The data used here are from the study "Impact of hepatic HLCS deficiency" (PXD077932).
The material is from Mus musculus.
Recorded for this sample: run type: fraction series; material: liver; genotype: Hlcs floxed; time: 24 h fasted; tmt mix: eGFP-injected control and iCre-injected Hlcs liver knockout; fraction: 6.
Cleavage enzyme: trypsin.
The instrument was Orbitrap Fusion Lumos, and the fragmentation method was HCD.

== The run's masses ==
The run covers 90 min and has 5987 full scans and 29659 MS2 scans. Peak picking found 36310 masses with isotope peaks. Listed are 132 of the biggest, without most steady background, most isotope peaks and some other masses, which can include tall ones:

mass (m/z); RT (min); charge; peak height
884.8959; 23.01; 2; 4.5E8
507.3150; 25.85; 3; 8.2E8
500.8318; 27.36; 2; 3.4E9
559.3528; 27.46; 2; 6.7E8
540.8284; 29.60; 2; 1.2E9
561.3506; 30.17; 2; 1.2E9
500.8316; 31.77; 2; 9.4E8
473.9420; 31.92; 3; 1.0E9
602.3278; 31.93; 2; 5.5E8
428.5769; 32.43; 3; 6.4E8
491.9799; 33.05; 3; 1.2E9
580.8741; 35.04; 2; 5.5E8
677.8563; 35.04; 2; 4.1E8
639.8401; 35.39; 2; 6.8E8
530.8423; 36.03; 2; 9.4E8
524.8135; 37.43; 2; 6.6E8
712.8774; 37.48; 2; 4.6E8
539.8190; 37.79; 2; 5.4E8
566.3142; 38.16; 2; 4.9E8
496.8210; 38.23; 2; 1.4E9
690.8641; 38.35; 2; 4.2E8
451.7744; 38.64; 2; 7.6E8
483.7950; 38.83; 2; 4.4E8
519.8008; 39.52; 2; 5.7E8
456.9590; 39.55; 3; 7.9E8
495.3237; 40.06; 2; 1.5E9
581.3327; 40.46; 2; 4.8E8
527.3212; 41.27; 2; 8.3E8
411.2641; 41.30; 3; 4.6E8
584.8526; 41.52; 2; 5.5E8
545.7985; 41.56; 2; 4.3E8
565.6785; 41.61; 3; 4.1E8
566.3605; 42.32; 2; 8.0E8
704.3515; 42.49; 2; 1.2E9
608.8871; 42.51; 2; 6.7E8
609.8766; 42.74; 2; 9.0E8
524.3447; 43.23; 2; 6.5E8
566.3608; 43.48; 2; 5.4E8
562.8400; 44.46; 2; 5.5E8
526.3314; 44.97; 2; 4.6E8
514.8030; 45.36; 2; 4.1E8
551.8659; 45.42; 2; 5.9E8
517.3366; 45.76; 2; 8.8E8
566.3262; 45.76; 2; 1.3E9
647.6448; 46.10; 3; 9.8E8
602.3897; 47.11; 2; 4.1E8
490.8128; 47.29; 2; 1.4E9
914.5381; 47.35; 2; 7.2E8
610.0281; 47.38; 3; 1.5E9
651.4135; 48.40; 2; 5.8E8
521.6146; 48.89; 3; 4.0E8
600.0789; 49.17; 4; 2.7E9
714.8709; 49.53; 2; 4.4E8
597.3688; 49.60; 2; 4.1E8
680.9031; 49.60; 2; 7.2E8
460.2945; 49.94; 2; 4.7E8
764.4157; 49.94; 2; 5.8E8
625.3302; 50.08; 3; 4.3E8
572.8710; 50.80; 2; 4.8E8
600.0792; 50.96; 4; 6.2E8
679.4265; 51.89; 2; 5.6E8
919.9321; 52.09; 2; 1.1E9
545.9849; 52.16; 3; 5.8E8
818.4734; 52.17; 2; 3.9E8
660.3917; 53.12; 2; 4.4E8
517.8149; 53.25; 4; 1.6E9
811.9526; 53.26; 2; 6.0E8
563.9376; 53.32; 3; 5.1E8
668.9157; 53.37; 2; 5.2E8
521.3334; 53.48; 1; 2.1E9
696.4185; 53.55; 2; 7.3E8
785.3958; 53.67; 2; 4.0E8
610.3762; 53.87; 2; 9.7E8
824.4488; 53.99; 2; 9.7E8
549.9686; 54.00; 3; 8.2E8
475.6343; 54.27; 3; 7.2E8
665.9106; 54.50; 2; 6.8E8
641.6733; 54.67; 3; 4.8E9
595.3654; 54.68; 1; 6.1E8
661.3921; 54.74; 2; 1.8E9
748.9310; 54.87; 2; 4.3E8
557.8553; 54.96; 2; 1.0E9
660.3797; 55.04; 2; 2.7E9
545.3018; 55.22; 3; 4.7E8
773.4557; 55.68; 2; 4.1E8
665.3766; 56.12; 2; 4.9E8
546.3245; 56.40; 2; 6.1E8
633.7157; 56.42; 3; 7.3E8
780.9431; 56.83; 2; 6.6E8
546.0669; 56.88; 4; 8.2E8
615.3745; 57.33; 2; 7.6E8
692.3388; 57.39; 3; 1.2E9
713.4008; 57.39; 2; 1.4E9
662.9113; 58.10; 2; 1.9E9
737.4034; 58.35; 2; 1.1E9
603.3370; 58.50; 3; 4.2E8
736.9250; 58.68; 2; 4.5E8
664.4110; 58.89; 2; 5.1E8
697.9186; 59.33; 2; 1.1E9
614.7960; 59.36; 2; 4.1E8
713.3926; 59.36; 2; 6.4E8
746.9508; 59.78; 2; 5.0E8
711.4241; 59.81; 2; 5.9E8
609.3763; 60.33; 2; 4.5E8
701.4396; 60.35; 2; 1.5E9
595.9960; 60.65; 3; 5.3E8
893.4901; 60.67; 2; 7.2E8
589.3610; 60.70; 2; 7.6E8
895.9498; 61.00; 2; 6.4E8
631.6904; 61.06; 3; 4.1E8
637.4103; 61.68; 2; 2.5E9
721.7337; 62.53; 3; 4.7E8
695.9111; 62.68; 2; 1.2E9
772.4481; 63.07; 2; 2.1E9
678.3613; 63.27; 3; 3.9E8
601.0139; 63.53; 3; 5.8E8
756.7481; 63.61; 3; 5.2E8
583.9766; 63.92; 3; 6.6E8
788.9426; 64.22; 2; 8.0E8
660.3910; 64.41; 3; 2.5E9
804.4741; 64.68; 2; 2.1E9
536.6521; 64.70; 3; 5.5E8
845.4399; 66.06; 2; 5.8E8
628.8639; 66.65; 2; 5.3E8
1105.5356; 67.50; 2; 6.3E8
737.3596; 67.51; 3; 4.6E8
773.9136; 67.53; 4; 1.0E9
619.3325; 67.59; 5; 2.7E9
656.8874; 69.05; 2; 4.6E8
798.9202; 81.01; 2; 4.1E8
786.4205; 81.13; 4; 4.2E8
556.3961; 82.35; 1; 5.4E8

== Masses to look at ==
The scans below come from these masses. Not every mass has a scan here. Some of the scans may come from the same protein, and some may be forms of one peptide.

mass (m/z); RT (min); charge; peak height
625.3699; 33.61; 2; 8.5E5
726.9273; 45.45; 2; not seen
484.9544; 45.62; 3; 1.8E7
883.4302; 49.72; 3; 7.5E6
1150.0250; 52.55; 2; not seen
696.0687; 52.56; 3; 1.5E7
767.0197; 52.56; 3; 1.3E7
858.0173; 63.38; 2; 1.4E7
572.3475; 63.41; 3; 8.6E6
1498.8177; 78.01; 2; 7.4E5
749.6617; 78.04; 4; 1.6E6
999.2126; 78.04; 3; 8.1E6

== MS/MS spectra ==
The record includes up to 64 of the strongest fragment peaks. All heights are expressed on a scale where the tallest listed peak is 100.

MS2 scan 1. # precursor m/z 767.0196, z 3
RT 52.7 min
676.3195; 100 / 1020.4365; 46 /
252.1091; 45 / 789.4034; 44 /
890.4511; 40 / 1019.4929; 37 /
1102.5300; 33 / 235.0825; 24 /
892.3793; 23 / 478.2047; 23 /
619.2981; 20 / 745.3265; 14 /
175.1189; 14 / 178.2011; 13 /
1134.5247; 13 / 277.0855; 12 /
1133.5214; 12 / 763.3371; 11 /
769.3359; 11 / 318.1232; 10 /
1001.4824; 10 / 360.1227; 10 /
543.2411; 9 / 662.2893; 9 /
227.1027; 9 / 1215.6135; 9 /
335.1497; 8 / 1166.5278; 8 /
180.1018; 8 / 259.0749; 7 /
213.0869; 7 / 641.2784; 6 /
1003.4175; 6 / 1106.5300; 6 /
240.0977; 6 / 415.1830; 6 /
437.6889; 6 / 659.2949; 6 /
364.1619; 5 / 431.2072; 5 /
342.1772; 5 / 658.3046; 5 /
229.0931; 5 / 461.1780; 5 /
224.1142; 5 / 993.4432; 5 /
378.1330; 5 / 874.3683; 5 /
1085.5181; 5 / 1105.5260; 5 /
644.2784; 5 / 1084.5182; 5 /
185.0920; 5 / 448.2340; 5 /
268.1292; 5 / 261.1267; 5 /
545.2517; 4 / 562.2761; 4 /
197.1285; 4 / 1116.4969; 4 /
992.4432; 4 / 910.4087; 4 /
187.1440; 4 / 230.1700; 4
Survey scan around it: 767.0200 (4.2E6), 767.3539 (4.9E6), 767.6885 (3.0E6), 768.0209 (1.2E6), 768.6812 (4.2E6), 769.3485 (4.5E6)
Annotated peaks:
| m/z | ion |
|---|---|
| 175.1189 | y1+ +R |
| 335.1497 | y2+ +C(cam) |
| 448.2340 | y3+ +L |
| 562.2761 | y4+ +N |
| 619.2981 | y5+ +G |
| 676.3195 | y6+ +G |
| 789.4034 | y7+ +L |
| 890.4511 | y8+ +T |
| 1019.4929 | y9+ +E |
| 1166.5278 | y10+ +M(ox) |
| 252.1091 | b2+ +NH |
| 478.2047 | b4+ +PE |
| 662.2893 | b6+ +PS |
| 763.3371 | b7+ +T |
| 892.3793 | b8+ +E |
| 1020.4365 | b9+ +Q |
| 1133.5214 | b10+ +I |
| 318.1232 | y2-NH3+ |
| 431.2072 | y3-NH3+ |
| 545.2517 | y4-NH3+ |
| 659.2949 | y6-NH3+ |
| 1001.4824 | y9-H2O+ |
| 1102.5300 | y10-CH4SO+ |
| 1215.6135 | y11-CH4SO+ |
| 235.0825 | b2-NH3+ |
| 461.1780 | b4-NH3+ |
| 644.2784 | b6-H2O+ |
| 745.3265 | b7-H2O+ |
| 874.3683 | b8-H2O+ |
| 437.6889 | b8-H2O++ |
| 1003.4175 | b9-NH3+ |
| 1116.4969 | b10-NH3+ |
| 224.1142 | a2+ |
| 992.4432 | a9+ |
| 1105.5260 | a10+ |
| 185.0920 | internal-PS |
| 227.1027 | internal-PE |
| 229.0931 | internal-GGN |
| 259.0749 | internal-M(ox)E-H2O |
| 261.1267 | internal-IM(ox) |
| 277.0855 | internal-M(ox)E |
| 342.1772 | internal-LGGN |
| 360.1227 | internal-M(ox)ET-H2O |
| 364.1619 | internal-HPE |
| 378.1330 | internal-M(ox)ET |
| 415.1830 | internal-EPST |
| 543.2411 | internal-PSTEQ |
| 641.2784 | internal-PEPSTE |
| 993.4432 | a9+ iso1 |
| 1106.5300 | a10+ iso1 |
| 1134.5247 | b10+ iso1 |
Candidate: NHPEPSTEQIM(ox)ETLGGNLC(cam)R
P(correct): 0.99
Source protein: Aldehyde oxidase 3 (Aox3, G3X982)

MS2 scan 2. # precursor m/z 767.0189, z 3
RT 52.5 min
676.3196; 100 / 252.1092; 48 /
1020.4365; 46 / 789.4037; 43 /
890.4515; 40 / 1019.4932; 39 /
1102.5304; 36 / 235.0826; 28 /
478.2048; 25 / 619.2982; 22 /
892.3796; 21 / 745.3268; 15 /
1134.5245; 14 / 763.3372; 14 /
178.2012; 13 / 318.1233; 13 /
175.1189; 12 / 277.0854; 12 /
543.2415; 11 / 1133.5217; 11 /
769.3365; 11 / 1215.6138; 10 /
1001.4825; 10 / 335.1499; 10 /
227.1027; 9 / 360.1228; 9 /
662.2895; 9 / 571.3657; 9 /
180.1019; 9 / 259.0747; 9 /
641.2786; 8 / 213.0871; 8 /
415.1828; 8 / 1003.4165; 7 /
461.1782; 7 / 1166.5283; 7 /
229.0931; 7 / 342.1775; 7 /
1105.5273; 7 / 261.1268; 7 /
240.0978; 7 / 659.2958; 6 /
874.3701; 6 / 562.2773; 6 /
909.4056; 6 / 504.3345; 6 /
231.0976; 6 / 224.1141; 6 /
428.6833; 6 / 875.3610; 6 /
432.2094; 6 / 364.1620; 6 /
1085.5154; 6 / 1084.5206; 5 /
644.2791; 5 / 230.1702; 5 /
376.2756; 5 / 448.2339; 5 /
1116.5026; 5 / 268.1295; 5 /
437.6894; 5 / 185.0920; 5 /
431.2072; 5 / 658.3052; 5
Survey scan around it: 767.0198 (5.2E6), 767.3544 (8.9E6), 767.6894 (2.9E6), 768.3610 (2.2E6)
Same precursor as scan 1 and at about the same time. The peaks in common include that scan's y3+, y4+, y5+, y6+, y7+, y8+, y9+ and y10+.
Annotated peaks:
| m/z | ion |
|---|---|
| 175.1189 | y1+ +R |
| 335.1499 | y2+ +C(cam) |
| 448.2339 | y3+ +L |
| 562.2773 | y4+ +N |
| 619.2982 | y5+ +G |
| 676.3196 | y6+ +G |
| 789.4037 | y7+ +L |
| 890.4515 | y8+ +T |
| 1019.4932 | y9+ +E |
| 1166.5283 | y10+ +M(ox) |
| 252.1092 | b2+ +NH |
| 478.2048 | b4+ +PE |
| 662.2895 | b6+ +PS |
| 763.3372 | b7+ +T |
| 892.3796 | b8+ +E |
| 1020.4365 | b9+ +Q |
| 1133.5217 | b10+ +I |
| 318.1233 | y2-NH3+ |
| 431.2072 | y3-NH3+ |
| 659.2958 | y6-NH3+ |
| 1001.4825 | y9-H2O+ |
| 1102.5304 | y10-CH4SO+ |
| 1215.6138 | y11-CH4SO+ |
| 235.0826 | b2-NH3+ |
| 461.1782 | b4-NH3+ |
| 644.2791 | b6-H2O+ |
| 745.3268 | b7-H2O+ |
| 874.3701 | b8-H2O+ |
| 875.3610 | b8-NH3+ |
| 437.6894 | b8-H2O++ |
| 1003.4165 | b9-NH3+ |
| 1116.5026 | b10-NH3+ |
| 224.1141 | a2+ |
| 1105.5273 | a10+ |
| 185.0920 | internal-PS |
| 213.0871 | internal-TE-H2O |
| 227.1027 | internal-PE |
| 229.0931 | internal-GGN |
| 231.0976 | internal-TE |
| 259.0747 | internal-M(ox)E-H2O |
| 261.1268 | internal-IM(ox) |
| 277.0854 | internal-M(ox)E |
| 342.1775 | internal-LGGN |
| 364.1620 | internal-HPE |
| 415.1828 | internal-EPST |
| 543.2415 | internal-PSTEQ |
| 641.2786 | internal-PEPSTE |
| 1134.5245 | b10+ iso1 |
Candidate: NHPEPSTEQIM(ox)ETLGGNLC(cam)R
P(correct): 0.99
Source protein: Aldehyde oxidase 3 (Aox3, G3X982)

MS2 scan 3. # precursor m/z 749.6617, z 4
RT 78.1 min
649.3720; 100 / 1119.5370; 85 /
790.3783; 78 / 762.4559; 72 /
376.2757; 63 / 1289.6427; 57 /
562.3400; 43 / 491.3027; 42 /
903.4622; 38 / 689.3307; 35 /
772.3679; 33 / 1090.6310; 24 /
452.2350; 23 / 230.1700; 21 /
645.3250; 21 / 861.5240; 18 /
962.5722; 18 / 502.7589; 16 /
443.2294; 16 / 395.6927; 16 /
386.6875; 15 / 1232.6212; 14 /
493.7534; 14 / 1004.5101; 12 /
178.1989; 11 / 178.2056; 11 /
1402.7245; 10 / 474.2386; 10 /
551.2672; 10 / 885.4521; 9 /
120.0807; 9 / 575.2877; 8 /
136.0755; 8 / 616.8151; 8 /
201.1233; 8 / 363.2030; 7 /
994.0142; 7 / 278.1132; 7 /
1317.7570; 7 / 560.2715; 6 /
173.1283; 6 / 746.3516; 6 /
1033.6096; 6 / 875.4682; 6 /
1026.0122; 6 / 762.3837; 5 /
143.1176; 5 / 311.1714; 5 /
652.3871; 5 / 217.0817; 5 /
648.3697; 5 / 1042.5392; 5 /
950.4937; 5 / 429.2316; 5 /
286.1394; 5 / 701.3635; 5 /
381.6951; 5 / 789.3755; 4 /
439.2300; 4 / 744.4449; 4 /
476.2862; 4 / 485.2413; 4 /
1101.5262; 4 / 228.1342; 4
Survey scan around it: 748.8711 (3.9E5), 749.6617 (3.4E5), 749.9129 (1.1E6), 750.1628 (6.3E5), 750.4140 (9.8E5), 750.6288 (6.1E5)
Annotated peaks:
| m/z | ion |
|---|---|
| 376.2757 | y1+ +K(tmt) |
| 491.3027 | y2+ +D |
| 562.3400 | y3+ +A |
| 649.3720 | y4+ +S |
| 762.4559 | y5+ +I |
| 861.5240 | y6+ +V |
| 962.5722 | y7+ +T |
| 1033.6096 | y8+ +A |
| 1090.6310 | y9+ +G |
| 1317.7570 | y12+ +GGI |
| 474.2386 | b2+ +(tmt)-ED |
| 575.2877 | b3+ +T |
| 689.3307 | b4+ +N |
| 790.3783 | b5+ +T |
| 903.4622 | b6+ +I |
| 1004.5101 | b7+ +T |
| 1119.5370 | b8+ +D |
| 1232.6212 | b9+ +L |
| 1289.6427 | b10+ +G |
| 1402.7245 | b11+ +I |
| 744.4449 | y5-H2O+ |
| 772.3679 | b5-H2O+ |
| 885.4521 | b6-H2O+ |
| 1101.5262 | b8-H2O+ |
| 762.3837 | a5+ |
| 875.4682 | a6+ |
| 173.1283 | internal-TV-CO |
| 201.1233 | internal-TV |
| 217.0817 | internal-DT |
| 228.1342 | internal-GGI |
| 278.1132 | internal-YGG |
| 286.1394 | internal-DLG |
| 136.0755 | Imm-Y |
| 230.1700 | cleaved tag |
Candidate: (tmt)-EDTNTITDLGILYGGIGATVISADK(tmt)
P(correct): 0.99
Source protein: Aldehyde oxidase 3 (Aox3, G3X982)

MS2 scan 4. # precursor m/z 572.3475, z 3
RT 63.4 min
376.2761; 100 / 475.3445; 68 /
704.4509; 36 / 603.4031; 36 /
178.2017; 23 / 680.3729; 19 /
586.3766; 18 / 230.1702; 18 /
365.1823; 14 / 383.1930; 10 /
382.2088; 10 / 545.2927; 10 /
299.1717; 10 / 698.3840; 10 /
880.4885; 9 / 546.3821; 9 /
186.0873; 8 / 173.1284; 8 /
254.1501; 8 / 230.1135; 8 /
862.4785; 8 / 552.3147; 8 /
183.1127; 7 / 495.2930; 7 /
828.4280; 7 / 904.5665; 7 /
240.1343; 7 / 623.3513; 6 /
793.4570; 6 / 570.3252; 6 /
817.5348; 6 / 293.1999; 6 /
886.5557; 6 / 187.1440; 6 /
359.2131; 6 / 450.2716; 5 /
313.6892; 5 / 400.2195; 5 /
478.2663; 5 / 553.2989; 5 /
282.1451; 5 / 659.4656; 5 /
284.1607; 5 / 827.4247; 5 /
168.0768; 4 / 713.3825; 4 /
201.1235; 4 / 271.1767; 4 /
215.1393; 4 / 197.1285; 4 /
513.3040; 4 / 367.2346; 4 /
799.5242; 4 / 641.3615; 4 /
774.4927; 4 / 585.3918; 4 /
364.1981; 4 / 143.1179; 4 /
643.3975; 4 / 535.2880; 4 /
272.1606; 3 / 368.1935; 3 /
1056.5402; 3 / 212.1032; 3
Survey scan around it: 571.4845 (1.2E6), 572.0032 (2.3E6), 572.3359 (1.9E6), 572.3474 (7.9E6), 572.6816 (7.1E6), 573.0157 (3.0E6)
Annotated peaks:
| m/z | ion |
|---|---|
| 376.2761 | y1+ +K(tmt) |
| 475.3445 | y2+ +V |
| 603.4031 | y3+ +Q |
| 704.4509 | y4+ +T |
| 817.5348 | y5+ +L |
| 904.5665 | y6+ +S |
| 186.0873 | b2+ +QG |
| 299.1717 | b3+ +L |
| 400.2195 | b4+ +T |
| 513.3040 | b5+ +L |
| 570.3252 | b6+ +G |
| 641.3615 | b7+ +A |
| 698.3840 | b8+ +G |
| 585.3918 | y3-H2O+ |
| 586.3766 | y3-NH3+ |
| 799.5242 | y5-H2O+ |
| 886.5557 | y6-H2O+ |
| 168.0768 | b2-H2O+ |
| 282.1451 | b3-NH3+ |
| 382.2088 | b4-H2O+ |
| 383.1930 | b4-NH3+ |
| 495.2930 | b5-H2O+ |
| 552.3147 | b6-H2O+ |
| 553.2989 | b6-NH3+ |
| 623.3513 | b7-H2O+ |
| 680.3729 | b8-H2O+ |
| 793.4570 | b9-H2O+ |
| 880.4885 | b10-H2O+ |
| 271.1767 | a3+ |
| 173.1284 | internal-LS-CO |
| 183.1127 | internal-LS-H2O |
| 187.1440 | internal-LT-CO |
| 197.1285 | internal-LT-H2O |
| 201.1235 | internal-LS |
| 212.1032 | internal-TQ-H2O |
| 215.1393 | internal-LT |
| 230.1135 | internal-TQ |
| 254.1501 | internal-GLT-H2O |
| 272.1606 | internal-GLT |
| 230.1702 | cleaved tag |
Candidate: QGLTLGAGLSLTQVK(tmt)
P(correct): 0.99
Source protein: Aldehyde oxidase 3 (Aox3, G3X982)

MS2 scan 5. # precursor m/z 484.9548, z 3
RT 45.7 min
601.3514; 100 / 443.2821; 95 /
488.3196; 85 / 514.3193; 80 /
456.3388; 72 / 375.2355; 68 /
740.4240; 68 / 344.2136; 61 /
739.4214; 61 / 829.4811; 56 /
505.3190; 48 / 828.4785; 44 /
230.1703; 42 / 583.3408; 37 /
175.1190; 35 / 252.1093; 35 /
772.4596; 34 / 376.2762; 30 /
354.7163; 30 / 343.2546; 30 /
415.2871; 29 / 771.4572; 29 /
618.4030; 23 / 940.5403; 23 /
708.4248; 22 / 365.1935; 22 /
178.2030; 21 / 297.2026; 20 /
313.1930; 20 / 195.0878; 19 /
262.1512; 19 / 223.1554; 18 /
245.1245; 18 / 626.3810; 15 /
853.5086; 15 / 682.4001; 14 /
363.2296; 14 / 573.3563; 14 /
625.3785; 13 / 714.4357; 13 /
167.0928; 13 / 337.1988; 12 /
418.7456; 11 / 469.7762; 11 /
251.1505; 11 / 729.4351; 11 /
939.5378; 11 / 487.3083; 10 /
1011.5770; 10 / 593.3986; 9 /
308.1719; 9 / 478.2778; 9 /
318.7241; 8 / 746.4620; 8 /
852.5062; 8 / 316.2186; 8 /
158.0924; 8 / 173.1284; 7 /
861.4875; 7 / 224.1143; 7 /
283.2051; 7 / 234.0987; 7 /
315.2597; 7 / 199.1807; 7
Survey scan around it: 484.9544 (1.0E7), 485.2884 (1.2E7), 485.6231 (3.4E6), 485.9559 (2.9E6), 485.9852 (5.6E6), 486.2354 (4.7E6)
Annotated peaks:
| m/z | ion |
|---|---|
| 175.1190 | y1+ +R |
| 262.1512 | y2+ +S |
| 375.2355 | y3+ +I |
| 488.3196 | y4+ +I |
| 625.3785 | y5+ +H |
| 313.1930 | y5++ |
| 682.4001 | y6+ +G |
| 739.4214 | y7+ +G |
| 852.5062 | y8+ +L |
| 939.5378 | y9+ +S |
| 344.2136 | b1+ +(tmt)-N |
| 443.2821 | b2+ +V |
| 514.3193 | b3+ +A |
| 601.3514 | b4+ +S |
| 714.4357 | b5+ +L |
| 771.4572 | b6+ +G |
| 828.4785 | b7+ +G |
| 158.0924 | y1-NH3+ |
| 245.1245 | y2-NH3+ |
| 583.3408 | b4-H2O+ |
| 316.2186 | a1+ |
| 415.2871 | a2+ |
| 573.3563 | a4+ |
| 167.0928 | internal-GH-CO |
| 195.0878 | internal-GH |
| 223.1554 | internal-HI-CO |
| 251.1505 | internal-HI |
| 252.1093 | internal-GGH |
| 308.1719 | internal-GHI |
| 365.1935 | internal-LGGH |
| 230.1703 | cleaved tag |
Candidate: (tmt)-NVASLGGHIISR
P(correct): 0.99
Source protein: Aldehyde oxidase 3 (Aox3, G3X982)

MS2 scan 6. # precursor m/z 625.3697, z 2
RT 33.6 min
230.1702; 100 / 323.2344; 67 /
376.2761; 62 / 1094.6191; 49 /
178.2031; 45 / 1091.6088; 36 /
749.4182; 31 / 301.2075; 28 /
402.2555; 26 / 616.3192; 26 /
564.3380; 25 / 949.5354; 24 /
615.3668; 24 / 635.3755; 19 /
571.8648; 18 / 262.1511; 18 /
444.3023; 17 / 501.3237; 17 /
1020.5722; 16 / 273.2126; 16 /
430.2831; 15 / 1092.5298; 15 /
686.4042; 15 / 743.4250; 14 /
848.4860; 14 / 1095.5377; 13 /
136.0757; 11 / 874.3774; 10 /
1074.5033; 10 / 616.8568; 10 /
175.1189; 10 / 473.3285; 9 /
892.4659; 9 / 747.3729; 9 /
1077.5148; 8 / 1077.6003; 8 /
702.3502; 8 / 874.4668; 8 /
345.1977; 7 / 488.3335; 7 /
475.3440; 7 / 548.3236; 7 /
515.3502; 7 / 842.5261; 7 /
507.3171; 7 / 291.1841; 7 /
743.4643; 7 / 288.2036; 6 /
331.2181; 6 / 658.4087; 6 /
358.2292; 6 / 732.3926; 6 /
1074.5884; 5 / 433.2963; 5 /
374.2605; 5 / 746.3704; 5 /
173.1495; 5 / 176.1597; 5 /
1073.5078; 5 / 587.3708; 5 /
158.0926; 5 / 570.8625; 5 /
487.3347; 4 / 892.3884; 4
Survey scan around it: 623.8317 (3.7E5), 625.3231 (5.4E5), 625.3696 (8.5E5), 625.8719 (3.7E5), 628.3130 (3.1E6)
Annotated peaks:
| m/z | ion |
|---|---|
| 376.2761 | y1+ +K(tmt) |
| 507.3171 | y2+ +M |
| 564.3380 | y3+ +G |
| 635.3755 | y4+ +A |
| 749.4182 | y5+ +N |
| 848.4860 | y6+ +V |
| 949.5354 | y7+ +T |
| 301.2075 | b1+ +(tmt)-A |
| 402.2555 | b2+ +T |
| 501.3237 | b3+ +V |
| 615.3668 | b4+ +N |
| 686.4042 | b5+ +A |
| 743.4250 | b6+ +G |
| 874.4668 | b7+ +M |
| 732.3926 | y5-NH3+ |
| 273.2126 | a1+ |
| 374.2605 | a2+ |
| 473.3285 | a3+ |
| 587.3708 | a4+ |
| 658.4087 | a5+ |
| 616.8568 | p-NH3++ |
| 230.1702 | cleaved tag |
Candidate: (tmt)-ATVNAGMK(tmt)
P(correct): 0.99
Source protein: Aldehyde oxidase 3 (Aox3, G3X982)

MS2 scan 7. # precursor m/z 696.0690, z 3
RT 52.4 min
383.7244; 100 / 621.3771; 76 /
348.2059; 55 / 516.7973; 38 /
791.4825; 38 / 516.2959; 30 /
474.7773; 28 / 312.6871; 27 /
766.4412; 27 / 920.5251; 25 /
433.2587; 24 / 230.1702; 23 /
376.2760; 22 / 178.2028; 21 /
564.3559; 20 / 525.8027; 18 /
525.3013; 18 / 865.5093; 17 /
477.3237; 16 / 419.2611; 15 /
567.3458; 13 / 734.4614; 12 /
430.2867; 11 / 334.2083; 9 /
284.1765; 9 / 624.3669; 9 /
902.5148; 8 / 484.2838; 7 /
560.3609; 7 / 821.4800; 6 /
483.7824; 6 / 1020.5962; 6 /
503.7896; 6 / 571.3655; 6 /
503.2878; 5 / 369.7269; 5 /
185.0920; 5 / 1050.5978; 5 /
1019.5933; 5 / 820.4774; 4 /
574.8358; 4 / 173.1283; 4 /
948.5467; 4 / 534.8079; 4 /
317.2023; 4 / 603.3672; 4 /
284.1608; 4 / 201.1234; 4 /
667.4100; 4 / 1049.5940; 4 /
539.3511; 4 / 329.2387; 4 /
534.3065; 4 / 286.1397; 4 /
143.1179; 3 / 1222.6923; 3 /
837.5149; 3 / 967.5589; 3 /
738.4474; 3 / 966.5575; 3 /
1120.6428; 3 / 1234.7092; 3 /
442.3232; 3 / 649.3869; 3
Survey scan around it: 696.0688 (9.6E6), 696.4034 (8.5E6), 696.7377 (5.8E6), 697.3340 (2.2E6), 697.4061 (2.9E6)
Annotated peaks:
| m/z | ion |
|---|---|
| 376.2760 | y1+ +K(tmt) |
| 477.3237 | y2+ +T |
| 564.3559 | y3+ +S |
| 621.3771 | y4+ +G |
| 734.4614 | y5+ +I |
| 791.4825 | y6+ +G |
| 920.5251 | y7+ +E |
| 1019.5933 | y8+ +V |
| 1120.6428 | y9+ +T |
| 317.2023 | b1+ +(tmt)-S |
| 430.2867 | b2+ +L |
| 567.3458 | b3+ +H |
| 284.1765 | b3++ |
| 624.3669 | b4+ +G |
| 312.6871 | b4++ |
| 348.2059 | b5++ +A |
| 766.4412 | b6+ +A |
| 383.7244 | b6++ |
| 865.5093 | b7+ +V |
| 433.2587 | b7++ |
| 966.5575 | b8+ +T |
| 483.7824 | b8++ |
| 534.3065 | b9++ +T |
| 603.3672 | y4-H2O+ |
| 902.5148 | y7-H2O+ |
| 948.5467 | b8-H2O+ |
| 474.7773 | b8-H2O++ |
| 1049.5940 | b9-H2O+ |
| 525.3013 | b9-H2O++ |
| 574.8358 | b10-H2O++ |
| 539.3511 | a3+ |
| 738.4474 | a6+ |
| 837.5149 | a7+ |
| 173.1283 | internal-VT-CO |
| 201.1234 | internal-VT |
| 286.1397 | internal-VEG |
| 230.1702 | cleaved tag |
| 484.2838 | b8++ iso1 |
| 525.8027 | b9-H2O++ iso1 |
| 534.8079 | b9++ iso1 |
| 967.5589 | b8+ iso1 |
| 1020.5962 | y8+ iso1 |
| 1050.5978 | b9-H2O+ iso1 |
Candidate: (tmt)-SLHGAAVTTVEGIGSTK(tmt)
P(correct): 0.99
Source protein: Aldehyde oxidase 3 (Aox3, G3X982)

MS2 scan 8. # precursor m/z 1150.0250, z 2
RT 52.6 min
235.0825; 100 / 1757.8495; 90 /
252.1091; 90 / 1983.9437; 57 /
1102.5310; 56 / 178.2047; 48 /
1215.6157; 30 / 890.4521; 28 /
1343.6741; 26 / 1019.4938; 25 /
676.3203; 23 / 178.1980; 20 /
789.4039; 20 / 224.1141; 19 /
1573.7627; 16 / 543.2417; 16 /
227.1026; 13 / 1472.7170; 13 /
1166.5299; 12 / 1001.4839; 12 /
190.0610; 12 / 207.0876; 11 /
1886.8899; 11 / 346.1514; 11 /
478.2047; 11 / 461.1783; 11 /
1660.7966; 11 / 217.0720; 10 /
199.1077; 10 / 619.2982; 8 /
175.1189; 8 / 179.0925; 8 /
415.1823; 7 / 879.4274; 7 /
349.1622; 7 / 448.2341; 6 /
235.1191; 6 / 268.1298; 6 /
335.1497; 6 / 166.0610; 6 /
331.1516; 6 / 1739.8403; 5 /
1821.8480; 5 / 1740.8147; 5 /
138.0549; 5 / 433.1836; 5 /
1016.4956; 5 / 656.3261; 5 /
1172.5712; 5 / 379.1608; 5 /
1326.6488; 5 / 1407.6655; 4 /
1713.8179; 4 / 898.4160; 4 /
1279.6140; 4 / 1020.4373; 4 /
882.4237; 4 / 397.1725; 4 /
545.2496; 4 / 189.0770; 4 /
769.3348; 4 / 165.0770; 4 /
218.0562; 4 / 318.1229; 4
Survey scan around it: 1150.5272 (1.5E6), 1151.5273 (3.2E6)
Same neutral mass as scan 2, at another charge and at about the same time. The peaks in common include that scan's y2+, y3+, y5+, y6+, y7+, y8+, y9+ and y10+.
Annotated peaks:
| m/z | ion |
|---|---|
| 175.1189 | y1+ +R |
| 335.1497 | y2+ +C(cam) |
| 448.2341 | y3+ +L |
| 619.2982 | y5+ +GN |
| 676.3203 | y6+ +G |
| 789.4039 | y7+ +L |
| 890.4521 | y8+ +T |
| 1019.4938 | y9+ +E |
| 1166.5299 | y10+ +M(ox) |
| 1279.6140 | y11+ +I |
| 1407.6655 | y12+ +Q |
| 1821.8480 | y16+ |
| 252.1091 | b2+ +NH |
| 349.1622 | b3+ +P |
| 478.2047 | b4+ +E |
| 1020.4373 | b9+ |
| 318.1229 | y2-NH3+ |
| 545.2496 | y4-NH3+ |
| 1001.4839 | y9-H2O+ |
| 1102.5310 | y10-CH4SO+ |
| 1215.6157 | y11-CH4SO+ |
| 1343.6741 | y12-CH4SO+ |
| 1472.7170 | y13-CH4SO+ |
| 1573.7627 | y14-CH4SO+ |
| 1660.7966 | y15-CH4SO+ |
| 1757.8495 | y16-CH4SO+ |
| 1886.8899 | y17-CH4SO+ |
| 1983.9437 | y18-CH4SO+ |
| 235.0825 | b2-NH3+ |
| 331.1516 | b3-H2O+ |
| 461.1783 | b4-NH3+ |
| 224.1141 | a2+ |
| 199.1077 | internal-PE-CO |
| 227.1026 | internal-PE |
| 235.1191 | internal-HP |
| 415.1823 | internal-EPST |
| 543.2417 | internal-PSTEQ |
| 656.3261 | internal-PSTEQI |
Candidate: NHPEPSTEQIM(ox)ETLGGNLC(cam)R
P(correct): 0.99
Source protein: Aldehyde oxidase 3 (Aox3, G3X982)

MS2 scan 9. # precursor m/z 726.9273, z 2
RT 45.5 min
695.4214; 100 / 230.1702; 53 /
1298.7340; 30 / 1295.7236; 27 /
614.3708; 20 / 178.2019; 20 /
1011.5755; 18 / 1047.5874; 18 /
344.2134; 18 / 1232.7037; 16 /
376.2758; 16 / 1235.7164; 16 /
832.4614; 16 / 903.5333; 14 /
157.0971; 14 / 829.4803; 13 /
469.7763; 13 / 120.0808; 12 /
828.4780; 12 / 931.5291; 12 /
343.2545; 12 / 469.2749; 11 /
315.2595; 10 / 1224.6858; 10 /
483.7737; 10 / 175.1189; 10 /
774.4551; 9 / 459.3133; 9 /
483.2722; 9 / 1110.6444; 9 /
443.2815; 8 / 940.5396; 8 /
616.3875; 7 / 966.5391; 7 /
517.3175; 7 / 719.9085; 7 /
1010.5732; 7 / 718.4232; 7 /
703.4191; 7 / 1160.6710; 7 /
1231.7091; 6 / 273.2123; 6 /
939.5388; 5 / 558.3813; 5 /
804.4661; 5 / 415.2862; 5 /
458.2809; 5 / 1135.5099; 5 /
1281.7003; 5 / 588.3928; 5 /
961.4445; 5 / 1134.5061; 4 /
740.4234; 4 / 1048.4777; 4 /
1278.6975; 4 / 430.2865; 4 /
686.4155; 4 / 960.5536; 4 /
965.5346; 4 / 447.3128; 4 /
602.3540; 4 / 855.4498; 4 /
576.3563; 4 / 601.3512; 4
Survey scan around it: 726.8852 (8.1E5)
The same neutral mass as scan 5, in a different charge state and at about the same time. The peaks in common include scan 5's b1+, b2+, b4+, b7+, y1+ and y9+.
Annotated peaks:
| m/z | ion |
|---|---|
| 175.1189 | y1+ +R |
| 939.5388 | y9+ |
| 1010.5732 | y10+ +A |
| 344.2134 | b1+ +(tmt)-N |
| 443.2815 | b2+ +V |
| 601.3512 | b4+ +AS |
| 828.4780 | b7+ +LGG |
| 965.5346 | b8+ +H |
| 483.2722 | b8++ |
| 415.2862 | a2+ |
| 230.1702 | cleaved tag |
| 483.7737 | b8++ iso1 |
Candidate: (tmt)-NVASLGGHIISR
P(correct): 0.90
Source protein: Aldehyde oxidase 3 (Aox3, G3X982)

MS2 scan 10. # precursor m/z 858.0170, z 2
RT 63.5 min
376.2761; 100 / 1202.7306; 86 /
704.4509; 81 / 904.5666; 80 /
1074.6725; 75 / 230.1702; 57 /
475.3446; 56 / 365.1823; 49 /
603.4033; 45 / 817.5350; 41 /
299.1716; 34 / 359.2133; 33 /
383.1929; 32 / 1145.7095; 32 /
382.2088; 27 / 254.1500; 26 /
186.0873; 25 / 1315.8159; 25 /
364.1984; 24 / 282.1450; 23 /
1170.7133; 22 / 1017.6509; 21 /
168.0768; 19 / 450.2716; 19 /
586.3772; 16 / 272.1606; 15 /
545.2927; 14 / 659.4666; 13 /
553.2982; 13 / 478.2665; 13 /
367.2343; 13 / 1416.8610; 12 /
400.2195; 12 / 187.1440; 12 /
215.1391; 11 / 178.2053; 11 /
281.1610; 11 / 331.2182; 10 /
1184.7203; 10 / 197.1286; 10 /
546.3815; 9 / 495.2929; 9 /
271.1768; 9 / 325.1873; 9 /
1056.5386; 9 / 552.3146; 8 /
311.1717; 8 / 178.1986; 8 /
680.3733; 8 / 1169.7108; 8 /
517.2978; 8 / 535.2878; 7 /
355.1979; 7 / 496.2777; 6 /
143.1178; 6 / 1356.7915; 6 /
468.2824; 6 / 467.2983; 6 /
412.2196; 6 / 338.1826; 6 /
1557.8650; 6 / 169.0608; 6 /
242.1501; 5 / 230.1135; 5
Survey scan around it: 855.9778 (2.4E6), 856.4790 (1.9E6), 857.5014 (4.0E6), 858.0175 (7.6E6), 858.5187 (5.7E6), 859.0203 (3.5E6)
The same neutral mass as scan 4, at another charge and at about the same time. Shared peaks include scan 4's b3+, b4+, y1+, y2+, y3+, y4+, y5+ and y6+.
Annotated peaks:
| m/z | ion |
|---|---|
| 376.2761 | y1+ +K(tmt) |
| 475.3446 | y2+ +V |
| 603.4033 | y3+ +Q |
| 704.4509 | y4+ +T |
| 817.5350 | y5+ +L |
| 904.5666 | y6+ +S |
| 1017.6509 | y7+ +L |
| 1074.6725 | y8+ +G |
| 1145.7095 | y9+ +A |
| 1202.7306 | y10+ +G |
| 1315.8159 | y11+ +L |
| 1416.8610 | y12+ +T |
| 186.0873 | b2+ +QG |
| 299.1716 | b3+ +L |
| 400.2195 | b4+ +T |
| 586.3772 | y3-NH3+ |
| 1184.7203 | y10-H2O+ |
| 168.0768 | b2-H2O+ |
| 169.0608 | b2-NH3+ |
| 281.1610 | b3-H2O+ |
| 282.1450 | b3-NH3+ |
| 382.2088 | b4-H2O+ |
| 383.1929 | b4-NH3+ |
| 495.2929 | b5-H2O+ |
| 496.2777 | b5-NH3+ |
| 552.3146 | b6-H2O+ |
| 553.2982 | b6-NH3+ |
| 680.3733 | b8-H2O+ |
| 271.1768 | a3+ |
| 187.1440 | internal-LT-CO |
| 197.1286 | internal-LT-H2O |
| 215.1391 | internal-LT |
| 230.1135 | internal-TQ |
| 242.1501 | internal-LGA |
| 254.1500 | internal-GLT-H2O |
| 272.1606 | internal-GLT |
| 230.1702 | cleaved tag |
Candidate: QGLTLGAGLSLTQVK(tmt)
P(correct): 0.99
Source protein: Aldehyde oxidase 3 (Aox3, G3X982)

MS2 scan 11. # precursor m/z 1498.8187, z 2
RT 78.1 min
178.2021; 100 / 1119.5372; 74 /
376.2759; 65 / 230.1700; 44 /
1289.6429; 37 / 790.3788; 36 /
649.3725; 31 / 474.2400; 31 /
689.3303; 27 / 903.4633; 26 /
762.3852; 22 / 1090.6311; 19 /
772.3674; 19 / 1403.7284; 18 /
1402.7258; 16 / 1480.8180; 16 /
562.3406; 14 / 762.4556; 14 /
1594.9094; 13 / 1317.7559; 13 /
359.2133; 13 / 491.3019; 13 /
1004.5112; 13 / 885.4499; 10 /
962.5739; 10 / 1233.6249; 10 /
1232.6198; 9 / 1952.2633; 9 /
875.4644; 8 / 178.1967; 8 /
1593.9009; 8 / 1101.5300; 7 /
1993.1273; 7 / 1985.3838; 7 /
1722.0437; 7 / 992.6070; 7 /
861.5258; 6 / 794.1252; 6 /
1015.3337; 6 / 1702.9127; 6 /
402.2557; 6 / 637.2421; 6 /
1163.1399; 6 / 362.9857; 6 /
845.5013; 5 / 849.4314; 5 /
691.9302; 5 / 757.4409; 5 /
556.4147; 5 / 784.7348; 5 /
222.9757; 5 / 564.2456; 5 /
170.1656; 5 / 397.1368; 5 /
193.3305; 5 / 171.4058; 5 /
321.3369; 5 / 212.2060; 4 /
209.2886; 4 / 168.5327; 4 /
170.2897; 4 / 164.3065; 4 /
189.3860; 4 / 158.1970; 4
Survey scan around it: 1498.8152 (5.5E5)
Annotated peaks:
| m/z | ion |
|---|---|
| 376.2759 | y1+ +K(tmt) |
| 491.3019 | y2+ +D |
| 562.3406 | y3+ +A |
| 649.3725 | y4+ +S |
| 762.4556 | y5+ +I |
| 861.5258 | y6+ +V |
| 962.5739 | y7+ +T |
| 1090.6311 | y9+ +GA |
| 1317.7559 | y12+ +GGI |
| 1480.8180 | y13+ +Y |
| 1593.9009 | y14+ +L |
| 359.2133 | b1+ +(tmt)-E |
| 474.2400 | b2+ +D |
| 689.3303 | b4+ +TN |
| 790.3788 | b5+ +T |
| 903.4633 | b6+ +I |
| 1004.5112 | b7+ +T |
| 1119.5372 | b8+ +D |
| 1232.6198 | b9+ +L |
| 1289.6429 | b10+ +G |
| 1402.7258 | b11+ +I |
| 772.3674 | b5-H2O+ |
| 885.4499 | b6-H2O+ |
| 1101.5300 | b8-H2O+ |
| 762.3852 | a5+ |
| 875.4644 | a6+ |
| 230.1700 | cleaved tag |
| 1233.6249 | b9+ iso1 |
| 1403.7284 | b11+ iso1 |
| 1594.9094 | y14+ iso1 |
Candidate: (tmt)-EDTNTITDLGILYGGIGATVISADK(tmt) selected as M+1
P(correct): 0.99
Source protein: Aldehyde oxidase 3 (Aox3, G3X982)

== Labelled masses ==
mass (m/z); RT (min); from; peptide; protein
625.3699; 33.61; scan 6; (tmt)-ATVNAGMK(tmt); Aox3
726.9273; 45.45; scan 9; (tmt)-NVASLGGHIISR; Aox3
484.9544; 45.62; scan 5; (tmt)-NVASLGGHIISR; Aox3
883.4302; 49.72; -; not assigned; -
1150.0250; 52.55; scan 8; NHPEPSTEQIM(ox)ETLGGNLC(cam)R; Aox3
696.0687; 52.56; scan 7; (tmt)-SLHGAAVTTVEGIGSTK(tmt); Aox3
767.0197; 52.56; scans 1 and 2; NHPEPSTEQIM(ox)ETLGGNLC(cam)R; Aox3
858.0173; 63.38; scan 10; QGLTLGAGLSLTQVK(tmt); Aox3
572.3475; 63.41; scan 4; QGLTLGAGLSLTQVK(tmt); Aox3
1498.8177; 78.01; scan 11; (tmt)-EDTNTITDLGILYGGIGATVISADK(tmt) selected as M+1; Aox3
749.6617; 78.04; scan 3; (tmt)-EDTNTITDLGILYGGIGATVISADK(tmt); Aox3
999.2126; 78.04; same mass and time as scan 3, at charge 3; (tmt)-EDTNTITDLGILYGGIGATVISADK(tmt); Aox3

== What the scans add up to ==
- Scans 1, 2, 3, 4, 5, 6, 7, 8, 9, 10 and 11: 6 peptides of Aldehyde oxidase 3 (Aox3, G3X982). These scans cover residues 83-99, 134-153, 302-316, 351-362, 439-446 and 451-475 of its 1335 residues.